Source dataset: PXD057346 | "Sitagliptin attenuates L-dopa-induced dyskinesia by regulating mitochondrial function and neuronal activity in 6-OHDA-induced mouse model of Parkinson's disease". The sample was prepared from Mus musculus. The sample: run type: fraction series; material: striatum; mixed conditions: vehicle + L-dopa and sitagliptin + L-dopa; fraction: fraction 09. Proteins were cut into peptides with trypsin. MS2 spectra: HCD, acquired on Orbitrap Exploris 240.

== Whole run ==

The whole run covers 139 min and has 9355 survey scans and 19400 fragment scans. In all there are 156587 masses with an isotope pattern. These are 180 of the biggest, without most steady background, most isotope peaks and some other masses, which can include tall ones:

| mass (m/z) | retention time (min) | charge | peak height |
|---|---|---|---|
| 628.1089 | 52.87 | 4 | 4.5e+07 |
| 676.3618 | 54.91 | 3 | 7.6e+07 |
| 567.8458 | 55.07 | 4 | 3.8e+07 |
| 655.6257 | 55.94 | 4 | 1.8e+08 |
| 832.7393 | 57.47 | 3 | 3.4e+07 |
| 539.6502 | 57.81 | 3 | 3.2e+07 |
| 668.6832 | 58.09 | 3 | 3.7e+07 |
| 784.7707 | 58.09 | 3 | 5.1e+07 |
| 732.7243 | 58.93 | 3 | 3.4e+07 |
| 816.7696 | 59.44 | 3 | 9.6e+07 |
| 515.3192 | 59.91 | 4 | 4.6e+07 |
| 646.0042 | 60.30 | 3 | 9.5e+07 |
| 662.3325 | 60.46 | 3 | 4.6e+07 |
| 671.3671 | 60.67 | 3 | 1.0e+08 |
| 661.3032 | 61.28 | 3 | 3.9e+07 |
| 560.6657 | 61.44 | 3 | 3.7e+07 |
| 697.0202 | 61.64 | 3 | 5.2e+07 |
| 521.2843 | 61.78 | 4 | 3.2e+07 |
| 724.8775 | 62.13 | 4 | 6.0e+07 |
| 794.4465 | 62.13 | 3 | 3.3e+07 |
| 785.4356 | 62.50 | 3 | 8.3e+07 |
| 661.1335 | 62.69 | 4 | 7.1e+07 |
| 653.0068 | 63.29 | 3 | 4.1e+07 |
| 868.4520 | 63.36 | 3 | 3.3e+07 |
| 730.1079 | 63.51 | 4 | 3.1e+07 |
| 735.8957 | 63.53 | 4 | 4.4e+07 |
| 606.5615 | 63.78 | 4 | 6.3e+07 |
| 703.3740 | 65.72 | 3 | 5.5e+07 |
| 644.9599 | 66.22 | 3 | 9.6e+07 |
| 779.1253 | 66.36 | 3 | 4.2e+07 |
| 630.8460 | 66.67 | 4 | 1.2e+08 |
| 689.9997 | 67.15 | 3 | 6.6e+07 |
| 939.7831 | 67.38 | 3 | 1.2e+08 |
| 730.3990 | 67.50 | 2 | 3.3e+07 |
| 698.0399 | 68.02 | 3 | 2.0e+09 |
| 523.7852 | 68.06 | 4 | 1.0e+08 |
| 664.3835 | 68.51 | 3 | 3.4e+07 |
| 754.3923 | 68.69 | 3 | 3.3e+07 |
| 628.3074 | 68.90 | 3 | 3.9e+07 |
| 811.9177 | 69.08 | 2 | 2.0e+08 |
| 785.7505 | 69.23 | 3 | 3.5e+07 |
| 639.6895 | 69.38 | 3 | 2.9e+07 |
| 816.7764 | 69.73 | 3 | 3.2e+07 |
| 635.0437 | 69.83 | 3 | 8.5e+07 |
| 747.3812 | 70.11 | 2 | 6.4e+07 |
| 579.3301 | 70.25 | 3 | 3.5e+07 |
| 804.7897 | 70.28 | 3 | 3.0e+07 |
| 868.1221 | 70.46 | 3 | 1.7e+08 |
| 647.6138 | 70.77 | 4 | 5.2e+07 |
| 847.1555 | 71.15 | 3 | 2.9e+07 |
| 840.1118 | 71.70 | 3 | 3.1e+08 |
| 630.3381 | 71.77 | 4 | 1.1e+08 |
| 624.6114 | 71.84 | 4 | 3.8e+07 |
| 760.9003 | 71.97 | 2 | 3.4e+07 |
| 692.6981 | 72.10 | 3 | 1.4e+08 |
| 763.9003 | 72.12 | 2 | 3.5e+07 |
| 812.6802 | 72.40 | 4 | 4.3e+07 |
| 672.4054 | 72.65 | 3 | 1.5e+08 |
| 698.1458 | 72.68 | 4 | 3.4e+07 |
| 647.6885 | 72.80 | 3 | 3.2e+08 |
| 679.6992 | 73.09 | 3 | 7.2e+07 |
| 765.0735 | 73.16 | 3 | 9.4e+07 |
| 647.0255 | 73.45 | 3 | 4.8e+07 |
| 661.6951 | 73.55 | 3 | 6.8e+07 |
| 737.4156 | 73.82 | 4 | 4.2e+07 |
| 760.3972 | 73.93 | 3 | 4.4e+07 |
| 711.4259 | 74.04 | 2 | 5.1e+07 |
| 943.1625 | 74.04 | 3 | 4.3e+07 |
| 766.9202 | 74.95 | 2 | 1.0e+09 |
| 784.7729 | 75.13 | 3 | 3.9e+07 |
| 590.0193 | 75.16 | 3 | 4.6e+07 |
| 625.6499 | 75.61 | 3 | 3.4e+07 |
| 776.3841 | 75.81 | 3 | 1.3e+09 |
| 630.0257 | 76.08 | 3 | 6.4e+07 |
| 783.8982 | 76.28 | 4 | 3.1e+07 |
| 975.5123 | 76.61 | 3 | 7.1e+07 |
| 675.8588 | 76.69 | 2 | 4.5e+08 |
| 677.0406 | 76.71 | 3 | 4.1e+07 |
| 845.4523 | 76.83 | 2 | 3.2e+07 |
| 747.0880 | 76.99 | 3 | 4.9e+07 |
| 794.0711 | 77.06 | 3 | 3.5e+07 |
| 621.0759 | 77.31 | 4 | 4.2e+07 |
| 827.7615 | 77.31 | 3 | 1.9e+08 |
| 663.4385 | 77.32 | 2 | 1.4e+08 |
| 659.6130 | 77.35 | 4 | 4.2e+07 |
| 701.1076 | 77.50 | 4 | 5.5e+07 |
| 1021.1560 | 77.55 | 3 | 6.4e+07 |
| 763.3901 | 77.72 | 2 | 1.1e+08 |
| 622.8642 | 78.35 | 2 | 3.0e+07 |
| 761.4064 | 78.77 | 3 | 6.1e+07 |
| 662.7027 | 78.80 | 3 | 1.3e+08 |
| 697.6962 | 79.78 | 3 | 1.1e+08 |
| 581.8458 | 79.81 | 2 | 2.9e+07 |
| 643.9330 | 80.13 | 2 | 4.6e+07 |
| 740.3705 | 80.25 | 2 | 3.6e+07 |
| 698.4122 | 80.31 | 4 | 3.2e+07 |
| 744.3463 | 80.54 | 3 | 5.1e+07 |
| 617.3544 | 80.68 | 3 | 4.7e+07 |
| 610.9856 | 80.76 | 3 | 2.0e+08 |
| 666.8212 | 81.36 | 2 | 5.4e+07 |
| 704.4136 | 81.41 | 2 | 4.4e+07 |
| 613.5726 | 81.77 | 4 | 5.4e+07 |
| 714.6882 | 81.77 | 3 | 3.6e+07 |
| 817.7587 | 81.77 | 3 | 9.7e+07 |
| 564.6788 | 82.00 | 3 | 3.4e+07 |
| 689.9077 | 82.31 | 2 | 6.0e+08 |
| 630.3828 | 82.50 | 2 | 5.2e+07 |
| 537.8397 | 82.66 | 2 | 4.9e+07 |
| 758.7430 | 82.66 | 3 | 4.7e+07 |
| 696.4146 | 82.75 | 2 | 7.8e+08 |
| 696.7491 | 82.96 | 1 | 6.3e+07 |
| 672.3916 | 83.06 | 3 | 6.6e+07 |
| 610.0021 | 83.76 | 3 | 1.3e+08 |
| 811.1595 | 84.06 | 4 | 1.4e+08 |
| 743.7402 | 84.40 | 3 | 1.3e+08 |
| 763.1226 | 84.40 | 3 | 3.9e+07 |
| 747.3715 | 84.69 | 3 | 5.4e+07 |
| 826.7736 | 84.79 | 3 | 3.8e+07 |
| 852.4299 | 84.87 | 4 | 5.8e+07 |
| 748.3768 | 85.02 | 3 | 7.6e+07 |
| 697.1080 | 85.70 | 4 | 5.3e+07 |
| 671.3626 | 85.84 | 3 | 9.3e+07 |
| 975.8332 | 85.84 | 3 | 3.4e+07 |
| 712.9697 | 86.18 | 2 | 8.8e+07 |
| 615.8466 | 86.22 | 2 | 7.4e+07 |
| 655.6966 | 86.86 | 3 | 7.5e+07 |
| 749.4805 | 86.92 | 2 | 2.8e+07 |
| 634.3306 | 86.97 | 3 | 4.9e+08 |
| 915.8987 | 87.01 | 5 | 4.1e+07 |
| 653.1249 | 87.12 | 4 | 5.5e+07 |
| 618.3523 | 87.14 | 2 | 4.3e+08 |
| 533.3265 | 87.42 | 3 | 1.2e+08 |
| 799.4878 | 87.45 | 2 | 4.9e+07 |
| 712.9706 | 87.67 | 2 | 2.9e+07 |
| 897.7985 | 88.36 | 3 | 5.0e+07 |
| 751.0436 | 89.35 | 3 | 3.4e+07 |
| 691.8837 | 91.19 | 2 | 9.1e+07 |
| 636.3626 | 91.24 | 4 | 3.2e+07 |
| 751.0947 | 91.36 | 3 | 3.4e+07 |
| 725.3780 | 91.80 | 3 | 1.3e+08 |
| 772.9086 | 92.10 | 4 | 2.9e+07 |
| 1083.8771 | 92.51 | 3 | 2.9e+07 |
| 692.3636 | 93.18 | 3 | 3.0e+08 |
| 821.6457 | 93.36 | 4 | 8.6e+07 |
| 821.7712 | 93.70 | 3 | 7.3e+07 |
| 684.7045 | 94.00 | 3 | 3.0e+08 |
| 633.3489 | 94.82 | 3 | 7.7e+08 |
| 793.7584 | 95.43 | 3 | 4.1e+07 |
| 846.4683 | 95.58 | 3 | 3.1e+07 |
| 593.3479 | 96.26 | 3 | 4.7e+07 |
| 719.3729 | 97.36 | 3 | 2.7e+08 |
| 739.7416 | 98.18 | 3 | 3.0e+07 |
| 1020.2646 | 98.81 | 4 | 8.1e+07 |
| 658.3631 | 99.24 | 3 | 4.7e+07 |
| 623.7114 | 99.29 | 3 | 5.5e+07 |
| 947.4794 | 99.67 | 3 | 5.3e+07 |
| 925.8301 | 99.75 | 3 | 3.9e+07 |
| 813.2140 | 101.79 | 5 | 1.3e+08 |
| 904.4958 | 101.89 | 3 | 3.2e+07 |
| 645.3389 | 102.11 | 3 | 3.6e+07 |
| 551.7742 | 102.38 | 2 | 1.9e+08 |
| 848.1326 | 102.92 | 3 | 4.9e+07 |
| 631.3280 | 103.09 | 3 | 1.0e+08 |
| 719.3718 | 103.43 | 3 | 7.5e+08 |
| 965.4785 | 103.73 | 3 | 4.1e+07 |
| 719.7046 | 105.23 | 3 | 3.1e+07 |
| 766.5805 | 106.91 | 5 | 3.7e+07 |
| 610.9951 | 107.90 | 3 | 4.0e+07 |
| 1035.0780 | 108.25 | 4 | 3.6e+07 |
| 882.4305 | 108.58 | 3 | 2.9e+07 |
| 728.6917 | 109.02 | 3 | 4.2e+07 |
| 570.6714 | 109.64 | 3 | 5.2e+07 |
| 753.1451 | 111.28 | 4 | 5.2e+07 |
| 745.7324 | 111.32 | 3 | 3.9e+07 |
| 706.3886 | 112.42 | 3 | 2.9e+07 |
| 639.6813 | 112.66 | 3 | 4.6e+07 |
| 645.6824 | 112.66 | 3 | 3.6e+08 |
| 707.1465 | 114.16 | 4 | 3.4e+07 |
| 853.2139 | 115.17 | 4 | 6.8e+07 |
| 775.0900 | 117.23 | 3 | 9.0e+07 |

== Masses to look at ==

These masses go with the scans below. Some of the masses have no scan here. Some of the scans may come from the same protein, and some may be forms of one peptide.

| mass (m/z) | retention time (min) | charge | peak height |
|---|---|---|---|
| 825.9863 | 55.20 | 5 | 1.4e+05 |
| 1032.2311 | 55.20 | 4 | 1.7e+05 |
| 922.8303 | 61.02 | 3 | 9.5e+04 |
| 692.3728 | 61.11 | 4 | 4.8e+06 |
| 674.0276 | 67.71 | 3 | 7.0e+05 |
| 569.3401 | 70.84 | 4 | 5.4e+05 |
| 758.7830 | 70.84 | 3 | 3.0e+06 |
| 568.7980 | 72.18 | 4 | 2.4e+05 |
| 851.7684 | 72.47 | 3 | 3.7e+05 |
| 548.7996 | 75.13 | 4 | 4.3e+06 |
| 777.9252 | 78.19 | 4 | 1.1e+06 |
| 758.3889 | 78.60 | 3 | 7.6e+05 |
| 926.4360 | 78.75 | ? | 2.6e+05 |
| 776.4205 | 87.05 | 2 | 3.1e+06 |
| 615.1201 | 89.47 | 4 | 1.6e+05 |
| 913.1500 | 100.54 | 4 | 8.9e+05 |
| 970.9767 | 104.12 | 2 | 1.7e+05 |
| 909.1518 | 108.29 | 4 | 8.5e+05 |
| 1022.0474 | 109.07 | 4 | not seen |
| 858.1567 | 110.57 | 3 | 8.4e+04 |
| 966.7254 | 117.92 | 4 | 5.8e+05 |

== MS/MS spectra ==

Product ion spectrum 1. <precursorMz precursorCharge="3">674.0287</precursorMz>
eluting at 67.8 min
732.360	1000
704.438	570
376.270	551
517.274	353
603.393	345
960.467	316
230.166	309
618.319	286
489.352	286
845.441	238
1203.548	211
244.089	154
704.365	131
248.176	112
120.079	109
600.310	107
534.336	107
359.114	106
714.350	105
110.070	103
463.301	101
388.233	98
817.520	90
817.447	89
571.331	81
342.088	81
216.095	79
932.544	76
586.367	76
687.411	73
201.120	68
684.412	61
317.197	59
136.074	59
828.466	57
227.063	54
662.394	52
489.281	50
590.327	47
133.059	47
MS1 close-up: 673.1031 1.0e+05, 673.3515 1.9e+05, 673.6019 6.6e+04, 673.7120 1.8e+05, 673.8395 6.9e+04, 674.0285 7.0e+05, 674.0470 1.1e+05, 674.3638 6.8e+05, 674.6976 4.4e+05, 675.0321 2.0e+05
Fragment ions:
376.270 y1
489.352 y2
603.393 y3
704.438 y4
817.520 y5
932.544 y6
317.197 b1
388.233 b2
517.274 b3
618.319 b4
732.360 b5
845.441 b6
960.467 b7
1203.548 b9
586.367 y3-NH3
687.411 y4-NH3
600.310 b4-H2O
714.350 b5-H2O
489.281 a3
590.327 a4
704.365 a5
817.447 a6
216.095 internal-TN
244.089 internal-DQ
359.114 internal-DQD
230.166 whole tag
Match: (tmt)-SAETNIDQDITNLK(tmt) (confidence 99%)

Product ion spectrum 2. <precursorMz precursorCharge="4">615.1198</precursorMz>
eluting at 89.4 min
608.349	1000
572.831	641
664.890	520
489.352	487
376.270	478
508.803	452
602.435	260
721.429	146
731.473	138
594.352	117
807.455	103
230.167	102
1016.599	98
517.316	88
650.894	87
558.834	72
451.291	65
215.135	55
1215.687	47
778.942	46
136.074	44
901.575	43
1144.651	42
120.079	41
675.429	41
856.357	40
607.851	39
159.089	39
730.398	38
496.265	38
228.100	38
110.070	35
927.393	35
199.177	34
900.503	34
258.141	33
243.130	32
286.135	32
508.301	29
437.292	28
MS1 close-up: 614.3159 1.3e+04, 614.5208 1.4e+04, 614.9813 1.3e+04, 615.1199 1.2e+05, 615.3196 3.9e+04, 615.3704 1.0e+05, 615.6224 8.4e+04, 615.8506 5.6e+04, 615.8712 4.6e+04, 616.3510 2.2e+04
Fragment ions:
376.270 y1
489.352 y2
602.435 y3
731.473 y4
901.575 b4
451.291 b4^2+
1016.599 b5
508.803 b5^2+
1144.651 b6
572.831 b6^2+
1215.687 b7
608.349 b7^2+
664.890 b8^2+
721.429 b9^2+
778.942 b10^2+
807.455 b11^2+
215.135 internal-LE-CO
243.130 internal-LE
286.135 internal-LN(deam)G
230.167 whole tag
Match: (tmt)-K(tmt)QSVDQALLN(deam)GLELLK(tmt) (confidence 45%); or (tmt)-K(tmt)QSVDQALLNGLELLK(tmt) at M+1 (confidence 45%)

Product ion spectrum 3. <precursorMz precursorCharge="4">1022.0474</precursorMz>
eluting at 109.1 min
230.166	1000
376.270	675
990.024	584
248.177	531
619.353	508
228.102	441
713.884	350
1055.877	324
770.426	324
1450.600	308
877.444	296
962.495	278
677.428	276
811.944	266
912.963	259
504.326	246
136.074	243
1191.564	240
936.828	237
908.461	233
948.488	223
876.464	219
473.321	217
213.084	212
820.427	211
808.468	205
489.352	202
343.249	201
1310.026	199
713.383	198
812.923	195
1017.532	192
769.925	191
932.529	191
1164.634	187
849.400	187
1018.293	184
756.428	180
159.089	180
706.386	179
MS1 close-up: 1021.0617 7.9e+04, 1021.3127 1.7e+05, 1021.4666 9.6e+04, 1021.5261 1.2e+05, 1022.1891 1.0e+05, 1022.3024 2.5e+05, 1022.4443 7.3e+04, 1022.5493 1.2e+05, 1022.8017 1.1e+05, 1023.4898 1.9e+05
Fragment ions:
376.270 y1
489.352 y2
677.428 y4
808.468 y5
1164.634 y8
343.249 b1
812.923 b9^2+
877.444 b10^2+
912.963 b11^2+
962.495 b12^2+
936.828 b18^3+
1017.532 b20^3+
136.074 immonium Y
230.166 whole tag
Match: (tmt)-LYETK(tmt)LC(cam)EEEAVIADK(tmt)NNIENLMSTLK(tmt) (confidence 90%)

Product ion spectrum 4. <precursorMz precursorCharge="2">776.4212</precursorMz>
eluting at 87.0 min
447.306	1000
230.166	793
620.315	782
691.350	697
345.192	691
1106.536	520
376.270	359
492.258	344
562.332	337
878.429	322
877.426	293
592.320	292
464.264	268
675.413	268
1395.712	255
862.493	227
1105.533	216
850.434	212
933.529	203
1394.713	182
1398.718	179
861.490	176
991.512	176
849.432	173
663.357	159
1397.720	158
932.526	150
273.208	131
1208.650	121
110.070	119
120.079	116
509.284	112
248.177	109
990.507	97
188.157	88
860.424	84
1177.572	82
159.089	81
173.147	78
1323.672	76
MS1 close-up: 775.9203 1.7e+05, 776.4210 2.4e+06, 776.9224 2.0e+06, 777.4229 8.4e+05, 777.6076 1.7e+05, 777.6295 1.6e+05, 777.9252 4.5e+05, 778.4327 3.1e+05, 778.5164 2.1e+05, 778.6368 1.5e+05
Fragment ions:
376.270 y1
447.306 y2
562.332 y3
675.413 y4
861.490 y5
932.526 y6
345.192 b1
492.258 b2
620.315 b3
691.350 b4
877.426 b5
990.507 b6
1105.533 b7
464.264 a2
592.320 a3
663.357 a4
849.432 a5
120.079 immonium F
159.089 immonium W
230.166 whole tag
878.429 b5 isotope
Match: (tmt)-DFQAWLDAK(tmt) (confidence 99%)

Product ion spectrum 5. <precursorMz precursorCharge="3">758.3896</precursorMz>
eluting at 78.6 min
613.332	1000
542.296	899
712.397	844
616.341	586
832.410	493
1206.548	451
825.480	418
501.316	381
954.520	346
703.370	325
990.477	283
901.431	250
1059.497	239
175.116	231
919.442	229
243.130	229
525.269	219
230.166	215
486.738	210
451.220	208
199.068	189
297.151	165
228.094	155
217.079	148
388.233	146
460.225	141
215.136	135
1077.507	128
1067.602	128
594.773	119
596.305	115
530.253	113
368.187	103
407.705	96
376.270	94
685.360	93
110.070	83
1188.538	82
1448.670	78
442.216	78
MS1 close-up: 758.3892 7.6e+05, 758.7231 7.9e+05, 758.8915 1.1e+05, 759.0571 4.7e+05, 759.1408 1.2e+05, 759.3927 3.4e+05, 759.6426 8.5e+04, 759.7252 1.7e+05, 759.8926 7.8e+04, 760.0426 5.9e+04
Fragment ions:
175.116 y1
542.296 y5
613.332 y6
712.397 y7
825.480 y8
954.520 y9
1067.602 y10
388.233 b2
501.316 b3
616.341 b4
703.370 b5
832.410 b6
919.442 b7
990.477 b8
1077.507 b9
1206.548 b10
1448.670 b12
525.269 y5-NH3
596.305 y6-NH3
685.360 b5-H2O
901.431 b7-H2O
1059.497 b9-H2O
1188.538 b10-H2O
199.068 internal-SE-H2O
215.136 internal-EL-CO
217.079 internal-SE
243.130 internal-EL
297.151 internal-PAQ
368.187 internal-APAQ
230.166 whole tag
Match: (tmt)-SALN(deam)SESASELELVAPAQAR (confidence 99%)

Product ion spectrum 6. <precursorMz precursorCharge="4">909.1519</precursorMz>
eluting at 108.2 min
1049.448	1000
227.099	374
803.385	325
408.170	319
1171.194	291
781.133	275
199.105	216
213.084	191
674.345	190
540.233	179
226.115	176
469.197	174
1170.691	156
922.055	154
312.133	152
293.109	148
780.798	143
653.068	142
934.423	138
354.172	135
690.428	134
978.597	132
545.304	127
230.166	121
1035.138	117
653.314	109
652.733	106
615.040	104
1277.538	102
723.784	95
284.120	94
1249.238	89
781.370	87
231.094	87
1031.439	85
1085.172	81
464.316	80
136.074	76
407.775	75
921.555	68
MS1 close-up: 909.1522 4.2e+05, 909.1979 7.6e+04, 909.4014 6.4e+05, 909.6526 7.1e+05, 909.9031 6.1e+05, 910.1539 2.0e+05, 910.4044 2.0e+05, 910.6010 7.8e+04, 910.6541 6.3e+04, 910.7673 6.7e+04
Fragment ions:
408.170 y3
545.304 b3
674.345 b4
803.385 b5
934.423 b6
1049.448 b7
1277.538 b9
293.109 y2-H2O
1031.439 b7-H2O
284.120 internal-APD
354.172 internal-PQQ
469.197 internal-PQQD
540.233 internal-PQQDA
653.314 internal-PQQDAI
136.074 immonium Y
230.166 whole tag
Match: (tmt)-SVEEEMDPMTEEEAPDAGLGVPQQDAIQPEY (confidence 60%)

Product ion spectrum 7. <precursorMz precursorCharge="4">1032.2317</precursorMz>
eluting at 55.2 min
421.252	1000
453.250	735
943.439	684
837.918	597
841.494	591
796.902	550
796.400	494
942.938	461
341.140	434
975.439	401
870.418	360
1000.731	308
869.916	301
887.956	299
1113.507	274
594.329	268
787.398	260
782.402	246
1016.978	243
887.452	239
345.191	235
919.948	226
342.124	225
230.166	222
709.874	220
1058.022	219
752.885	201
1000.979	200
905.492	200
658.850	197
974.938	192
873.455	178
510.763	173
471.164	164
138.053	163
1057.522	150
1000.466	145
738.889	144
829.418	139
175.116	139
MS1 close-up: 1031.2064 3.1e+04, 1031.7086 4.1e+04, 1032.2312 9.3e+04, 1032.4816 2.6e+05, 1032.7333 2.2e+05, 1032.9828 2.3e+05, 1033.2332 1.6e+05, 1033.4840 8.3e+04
Fragment ions:
175.116 y1
905.492 y5
453.250 y5^2+
510.763 y6^2+
974.938 y14^2+
345.191 b1
594.329 b7^2+
658.850 b8^2+
752.885 b10^2+
796.400 b11^2+
869.916 b12^2+
841.494 y5-CH4SO
421.252 y5-CH4SO^2+
942.938 y14-CH4SO^2+
787.398 b11-H2O^2+
341.140 internal-PQD
342.124 internal-DPE
471.164 internal-PEDE
230.166 whole tag
796.902 b11^2+ isotope
870.418 b12^2+ isotope
943.439 y14-CH4SO^2+ isotope
975.439 y14^2+ isotope
Match: (tmt)-DAGVK(tmt)EEETSSM(ox)VPQDPEDELETDDPEM(ox)K(tmt)R (confidence 90%)

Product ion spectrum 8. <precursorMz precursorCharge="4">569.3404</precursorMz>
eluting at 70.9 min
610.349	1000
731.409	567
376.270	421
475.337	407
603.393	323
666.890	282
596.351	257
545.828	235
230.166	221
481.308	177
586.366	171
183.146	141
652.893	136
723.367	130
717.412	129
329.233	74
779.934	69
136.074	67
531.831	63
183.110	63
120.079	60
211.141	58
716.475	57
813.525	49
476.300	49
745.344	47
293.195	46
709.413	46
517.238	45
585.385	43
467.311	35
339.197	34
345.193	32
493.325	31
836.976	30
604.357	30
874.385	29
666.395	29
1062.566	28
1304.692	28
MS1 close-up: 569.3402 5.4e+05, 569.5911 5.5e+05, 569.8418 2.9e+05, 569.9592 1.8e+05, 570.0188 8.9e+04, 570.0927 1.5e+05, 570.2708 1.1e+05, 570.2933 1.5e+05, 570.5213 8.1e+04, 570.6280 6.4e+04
Fragment ions:
376.270 y1
475.337 y2
603.393 y3
716.475 y4
813.525 y5
329.233 b1
476.300 b2
604.357 b3
481.308 b4^2+
545.828 b5^2+
610.349 b6^2+
666.890 b7^2+
731.409 b8^2+
779.934 b9^2+
585.385 y3-H2O
586.366 y3-NH3
183.146 internal-PL-CO
211.141 internal-PL
339.197 internal-PLQ
120.079 immonium F
230.166 whole tag
Match: (tmt)-VFQK(tmt)EEIEPLQVK(tmt) (confidence 99%)

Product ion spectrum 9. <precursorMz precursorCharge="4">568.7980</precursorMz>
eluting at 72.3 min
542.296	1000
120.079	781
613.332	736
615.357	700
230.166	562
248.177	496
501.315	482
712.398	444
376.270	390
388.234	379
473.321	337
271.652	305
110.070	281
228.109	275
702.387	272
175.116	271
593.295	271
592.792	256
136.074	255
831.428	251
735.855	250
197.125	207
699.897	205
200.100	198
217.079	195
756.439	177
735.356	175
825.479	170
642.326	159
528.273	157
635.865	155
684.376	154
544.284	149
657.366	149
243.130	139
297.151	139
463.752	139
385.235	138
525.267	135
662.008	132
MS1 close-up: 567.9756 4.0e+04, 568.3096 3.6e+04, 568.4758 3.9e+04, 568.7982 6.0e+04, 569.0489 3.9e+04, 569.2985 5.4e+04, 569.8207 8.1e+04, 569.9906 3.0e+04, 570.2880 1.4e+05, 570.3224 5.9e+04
Compared with scan 5, this peptide measures about 0.98 Da lighter. Recurring here: that scan's b2, b3, y1, y5, y6, y7 and y8. Shifted by that mass: that scan's b4 to 615.357, b5 to 702.387, b6 to 831.428.
Fragment ions:
175.116 y1
542.296 y5
271.652 y5^2+
613.332 y6
712.398 y7
825.479 y8
388.234 b2
501.315 b3
615.357 b4
702.387 b5
831.428 b6
525.267 y5-NH3
684.376 b5-H2O
473.321 a3
200.100 internal-AQ
217.079 internal-SE
243.130 internal-EL
297.151 internal-PAQ
230.166 whole tag
Match: (tmt)-SALNSESASELELVAPAQAR (confidence 99%)

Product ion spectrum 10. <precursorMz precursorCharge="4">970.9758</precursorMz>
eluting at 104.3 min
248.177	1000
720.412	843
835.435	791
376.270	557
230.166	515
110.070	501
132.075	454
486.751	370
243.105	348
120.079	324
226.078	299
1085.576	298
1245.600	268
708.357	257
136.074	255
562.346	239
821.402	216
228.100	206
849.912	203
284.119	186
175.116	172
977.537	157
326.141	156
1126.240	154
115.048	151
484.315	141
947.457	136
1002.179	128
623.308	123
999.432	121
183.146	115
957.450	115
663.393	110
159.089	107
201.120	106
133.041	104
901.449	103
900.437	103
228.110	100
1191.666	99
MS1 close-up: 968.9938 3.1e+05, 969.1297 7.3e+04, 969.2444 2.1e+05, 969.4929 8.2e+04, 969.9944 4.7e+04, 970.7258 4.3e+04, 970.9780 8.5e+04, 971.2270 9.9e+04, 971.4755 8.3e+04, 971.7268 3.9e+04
Fragment ions:
376.270 y1
562.346 y2
663.393 y3
720.412 y4
835.435 y5
486.751 y6^2+
1085.576 y7
1245.600 y8
623.308 y8^2+
708.357 y10^2+
821.402 y12^2+
849.912 y13^2+
900.437 y14^2+
957.450 y15^2+
284.119 internal-GPE
110.070 immonium H
120.079 immonium F
133.041 immonium C(cam)
159.089 immonium W
230.166 whole tag
Match: (tmt)-NQM(ox)N(deam)GTLTAVESFLTINTGPEGLC(cam)IHDGTWK(tmt) at M+1 (confidence 65%); or (tmt)-N(deam)QM(ox)NGTLTAVESFLTINTGPEGLC(cam)IHDGTWK(tmt) at M+1 (confidence 15%)

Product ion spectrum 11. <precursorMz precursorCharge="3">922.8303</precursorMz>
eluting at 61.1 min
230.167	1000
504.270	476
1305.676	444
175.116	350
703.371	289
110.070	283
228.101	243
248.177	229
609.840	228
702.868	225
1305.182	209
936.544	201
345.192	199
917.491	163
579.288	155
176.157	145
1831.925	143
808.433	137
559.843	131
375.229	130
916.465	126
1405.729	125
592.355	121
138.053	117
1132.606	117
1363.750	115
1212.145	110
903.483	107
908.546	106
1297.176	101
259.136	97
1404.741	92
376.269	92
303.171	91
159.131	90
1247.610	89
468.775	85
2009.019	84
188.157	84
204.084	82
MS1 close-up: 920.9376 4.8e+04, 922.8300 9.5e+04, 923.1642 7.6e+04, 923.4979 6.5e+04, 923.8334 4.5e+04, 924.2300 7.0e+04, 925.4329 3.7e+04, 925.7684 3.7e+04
Fragment ions:
175.116 y1
375.229 y3
504.270 y4
609.840 y8^2+
1404.741 y10
702.868 y10^2+
345.192 b1
579.288 b3
936.544 b4
468.775 b4^2+
259.136 y2-NH3
908.546 a4
592.355 internal-AYK(tmt)
230.167 whole tag
703.371 y10^2+ isotope
Match: (tmt)-DAYK(tmt)PITDADK(tmt)IEDEVTR (confidence 90%)

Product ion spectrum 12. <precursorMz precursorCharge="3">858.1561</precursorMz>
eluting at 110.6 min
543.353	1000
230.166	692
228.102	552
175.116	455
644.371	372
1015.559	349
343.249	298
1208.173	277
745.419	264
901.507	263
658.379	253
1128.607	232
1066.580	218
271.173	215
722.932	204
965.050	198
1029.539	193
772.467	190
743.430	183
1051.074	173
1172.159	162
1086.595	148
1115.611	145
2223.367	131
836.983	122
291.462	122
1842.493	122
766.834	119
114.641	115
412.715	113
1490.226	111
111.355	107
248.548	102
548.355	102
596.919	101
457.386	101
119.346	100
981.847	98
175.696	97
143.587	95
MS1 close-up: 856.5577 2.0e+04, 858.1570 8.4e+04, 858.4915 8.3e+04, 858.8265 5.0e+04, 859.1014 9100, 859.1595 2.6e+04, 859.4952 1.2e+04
Fragment ions:
175.116 y1
543.353 y5
658.379 y6
1029.539 y9
1128.607 y10
743.430 y11^2+
965.050 y15^2+
1115.611 y18^2+
343.249 b1
644.371 b4
745.419 b5
722.932 b9^2+
772.467 b10^2+
836.983 b11^2+
901.507 b12^2+
1015.559 b14^2+
1051.074 b15^2+
1086.595 b16^2+
271.173 y2-NH3
230.166 whole tag
Match: (tmt)-LVSDTITQK(tmt)VEEIDAAILR (confidence 99%)

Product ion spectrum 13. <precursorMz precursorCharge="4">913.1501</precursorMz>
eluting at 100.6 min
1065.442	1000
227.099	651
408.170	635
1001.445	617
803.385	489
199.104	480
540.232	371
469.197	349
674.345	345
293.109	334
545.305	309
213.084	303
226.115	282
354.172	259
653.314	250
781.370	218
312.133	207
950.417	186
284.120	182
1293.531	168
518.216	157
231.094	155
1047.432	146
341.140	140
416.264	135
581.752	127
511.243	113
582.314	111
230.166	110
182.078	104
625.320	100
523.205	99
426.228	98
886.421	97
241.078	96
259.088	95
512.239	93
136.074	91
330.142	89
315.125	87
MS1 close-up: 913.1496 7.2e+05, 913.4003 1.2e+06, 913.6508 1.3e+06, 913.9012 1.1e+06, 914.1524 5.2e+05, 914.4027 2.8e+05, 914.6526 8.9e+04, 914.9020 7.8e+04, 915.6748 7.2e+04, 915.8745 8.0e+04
Fragment ions:
182.078 y1
408.170 y3
416.264 b2
545.305 b3
674.345 b4
803.385 b5
950.417 b6
1065.442 b7
1293.531 b9
293.109 y2-H2O
518.216 y4-H2O
886.421 b6-CH4SO
1001.445 b7-CH4SO
1047.432 b7-H2O
199.104 internal-PE-CO
213.084 internal-DP
226.115 internal-PQ
227.099 internal-PE
231.094 internal-TE
241.078 internal-EE-H2O
259.088 internal-EE
284.120 internal-APD
312.133 internal-PMT-H2O
315.125 internal-QDA
330.142 internal-PMT
341.140 internal-PDAG
354.172 internal-PQQ
469.197 internal-PQQD
511.243 internal-PDAGLG
540.232 internal-PQQDA
653.314 internal-PQQDAI
136.074 immonium Y
230.166 whole tag
Match: (tmt)-SVEEEM(ox)DPMTEEEAPDAGLGVPQQDAIQPEY (confidence 90%)

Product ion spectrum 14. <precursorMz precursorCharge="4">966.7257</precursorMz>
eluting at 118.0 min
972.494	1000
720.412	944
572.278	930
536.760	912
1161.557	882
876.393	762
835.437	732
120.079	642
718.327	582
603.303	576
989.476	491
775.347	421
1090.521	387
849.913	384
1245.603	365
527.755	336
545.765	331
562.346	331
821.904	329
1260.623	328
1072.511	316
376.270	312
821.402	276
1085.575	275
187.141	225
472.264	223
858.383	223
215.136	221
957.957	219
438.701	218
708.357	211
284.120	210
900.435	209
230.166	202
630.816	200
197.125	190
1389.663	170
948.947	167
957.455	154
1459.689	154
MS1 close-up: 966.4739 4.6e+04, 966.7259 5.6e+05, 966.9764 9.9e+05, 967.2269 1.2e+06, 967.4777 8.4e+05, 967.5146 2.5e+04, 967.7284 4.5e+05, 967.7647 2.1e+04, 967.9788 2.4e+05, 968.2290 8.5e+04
Fragment ions:
376.270 y1
562.346 y2
720.412 y4
835.437 y5
972.494 y6
1085.575 y7
1245.603 y8
708.357 y10^2+
821.402 y12^2+
849.913 y13^2+
900.435 y14^2+
957.455 y15^2+
472.264 b2
603.303 b3
718.327 b4
775.347 b5
876.393 b6
989.476 b7
1090.521 b8
1161.557 b9
1260.623 b10
1389.663 b11
948.947 y15-NH3^2+
858.383 b6-H2O
1072.511 b8-H2O
187.141 internal-TL-CO
197.125 internal-TL-H2O
215.136 internal-TL
284.120 internal-GPE
120.079 immonium F
230.166 whole tag
821.904 y12^2+ isotope
957.957 y15^2+ isotope
Match: (tmt)-NQMN(deam)GTLTAVESFLTINTGPEGLC(cam)IHDGTWK(tmt) (confidence 99%)

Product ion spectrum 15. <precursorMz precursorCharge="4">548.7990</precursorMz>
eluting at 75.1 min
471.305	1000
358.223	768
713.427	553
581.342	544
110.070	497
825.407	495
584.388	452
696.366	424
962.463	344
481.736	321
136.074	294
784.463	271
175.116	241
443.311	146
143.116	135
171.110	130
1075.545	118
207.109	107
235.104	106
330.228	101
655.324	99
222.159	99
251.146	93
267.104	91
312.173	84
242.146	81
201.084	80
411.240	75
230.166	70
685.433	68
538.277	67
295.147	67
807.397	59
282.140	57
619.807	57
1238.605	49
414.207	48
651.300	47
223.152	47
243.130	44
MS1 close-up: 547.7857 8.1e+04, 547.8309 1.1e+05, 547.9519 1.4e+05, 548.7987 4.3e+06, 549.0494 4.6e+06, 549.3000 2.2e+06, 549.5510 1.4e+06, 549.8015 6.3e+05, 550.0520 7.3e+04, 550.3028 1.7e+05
Fragment ions:
175.116 y1
312.173 y2
411.240 y3
581.342 y5
696.366 y6
825.407 y7
962.463 y8
481.736 y8^2+
1075.545 y9
538.277 y9^2+
1238.605 y10
619.807 y10^2+
655.324 y11^2+
358.223 b1
471.305 b2
584.388 b3
713.427 b4
784.463 b5
295.147 y2-NH3
807.397 y7-H2O
330.228 a1
443.311 a2
685.433 a4
143.116 internal-AV-CO
171.110 internal-AV
201.084 internal-EA
207.109 internal-AY-CO
223.152 internal-LH-CO
235.104 internal-AY
242.146 internal-AVA
243.130 internal-LE
251.146 internal-LH
267.104 internal-HE
414.207 internal-YLH
110.070 immonium H
136.074 immonium Y
230.166 whole tag
Match: (tmt)-QILEAVAYLHEN(deam)GIVHR (confidence 99%)

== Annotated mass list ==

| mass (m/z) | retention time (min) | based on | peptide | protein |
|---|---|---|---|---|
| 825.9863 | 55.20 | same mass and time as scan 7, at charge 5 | (tmt)-DAGVK(tmt)EEETSSM(ox)VPQDPEDELETDDPEM(ox)K(tmt)R | Camk4 |
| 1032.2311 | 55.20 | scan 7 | (tmt)-DAGVK(tmt)EEETSSM(ox)VPQDPEDELETDDPEM(ox)K(tmt)R | Camk4 |
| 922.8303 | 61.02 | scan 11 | (tmt)-DAYK(tmt)PITDADK(tmt)IEDEVTR | Dst |
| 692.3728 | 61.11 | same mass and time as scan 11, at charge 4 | (tmt)-DAYK(tmt)PITDADK(tmt)IEDEVTR | Dst |
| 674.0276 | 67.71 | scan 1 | (tmt)-SAETNIDQDITNLK(tmt) | Dst |
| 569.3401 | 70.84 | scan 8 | (tmt)-VFQK(tmt)EEIEPLQVK(tmt) | Dst |
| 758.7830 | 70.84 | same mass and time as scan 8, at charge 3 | (tmt)-VFQK(tmt)EEIEPLQVK(tmt) | Dst |
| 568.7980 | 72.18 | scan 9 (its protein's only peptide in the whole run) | (tmt)-SALNSESASELELVAPAQAR | Pex5l (rests on one peptide) |
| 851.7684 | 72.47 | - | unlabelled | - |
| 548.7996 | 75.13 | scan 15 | (tmt)-QILEAVAYLHEN(deam)GIVHR | Camk4 |
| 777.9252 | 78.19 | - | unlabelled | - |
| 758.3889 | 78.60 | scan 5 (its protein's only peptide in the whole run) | (tmt)-SALN(deam)SESASELELVAPAQAR | Pex5l (rests on one peptide) |
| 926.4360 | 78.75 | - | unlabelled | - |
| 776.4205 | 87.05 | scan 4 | (tmt)-DFQAWLDAK(tmt) | Dst |
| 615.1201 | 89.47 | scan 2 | (tmt)-K(tmt)QSVDQALLN(deam)GLELLK(tmt) (uncertain) | Dst |
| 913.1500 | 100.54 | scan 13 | (tmt)-SVEEEM(ox)DPMTEEEAPDAGLGVPQQDAIQPEY | Camk4 |
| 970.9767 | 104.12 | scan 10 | (tmt)-NQM(ox)N(deam)GTLTAVESFLTINTGPEGLC(cam)IHDGTWK(tmt) at M+1 (uncertain) | Sccpdh, if the peptide is right |
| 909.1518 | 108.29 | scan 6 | (tmt)-SVEEEMDPMTEEEAPDAGLGVPQQDAIQPEY (uncertain) | Camk4, if the peptide is right |
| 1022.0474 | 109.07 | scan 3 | (tmt)-LYETK(tmt)LC(cam)EEEAVIADK(tmt)NNIENLMSTLK(tmt) | Dst |
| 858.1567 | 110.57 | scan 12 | (tmt)-LVSDTITQK(tmt)VEEIDAAILR | Dst |
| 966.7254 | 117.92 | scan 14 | (tmt)-NQMN(deam)GTLTAVESFLTINTGPEGLC(cam)IHDGTWK(tmt) | Sccpdh |

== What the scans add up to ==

- Scans 1, 2, 3, 4, 8, 11 and 12: 7 peptides of Dystonin (Dst, Q91ZU6). These scans cover residues 1189-1215, 4788-4796, 5257-5269, 5486-5501, 5633-5651, 6382-6395 and 7089-7106 of its 7393 residues.
- Scans 7, 13 and 15: 3 peptides of Calcium/calmodulin-dependent protein kinase type IV (Camk4, P08414). These scans cover residues 143-159, 402-431 and 439-469 of its 469 residues. Scan 6 may belong here too.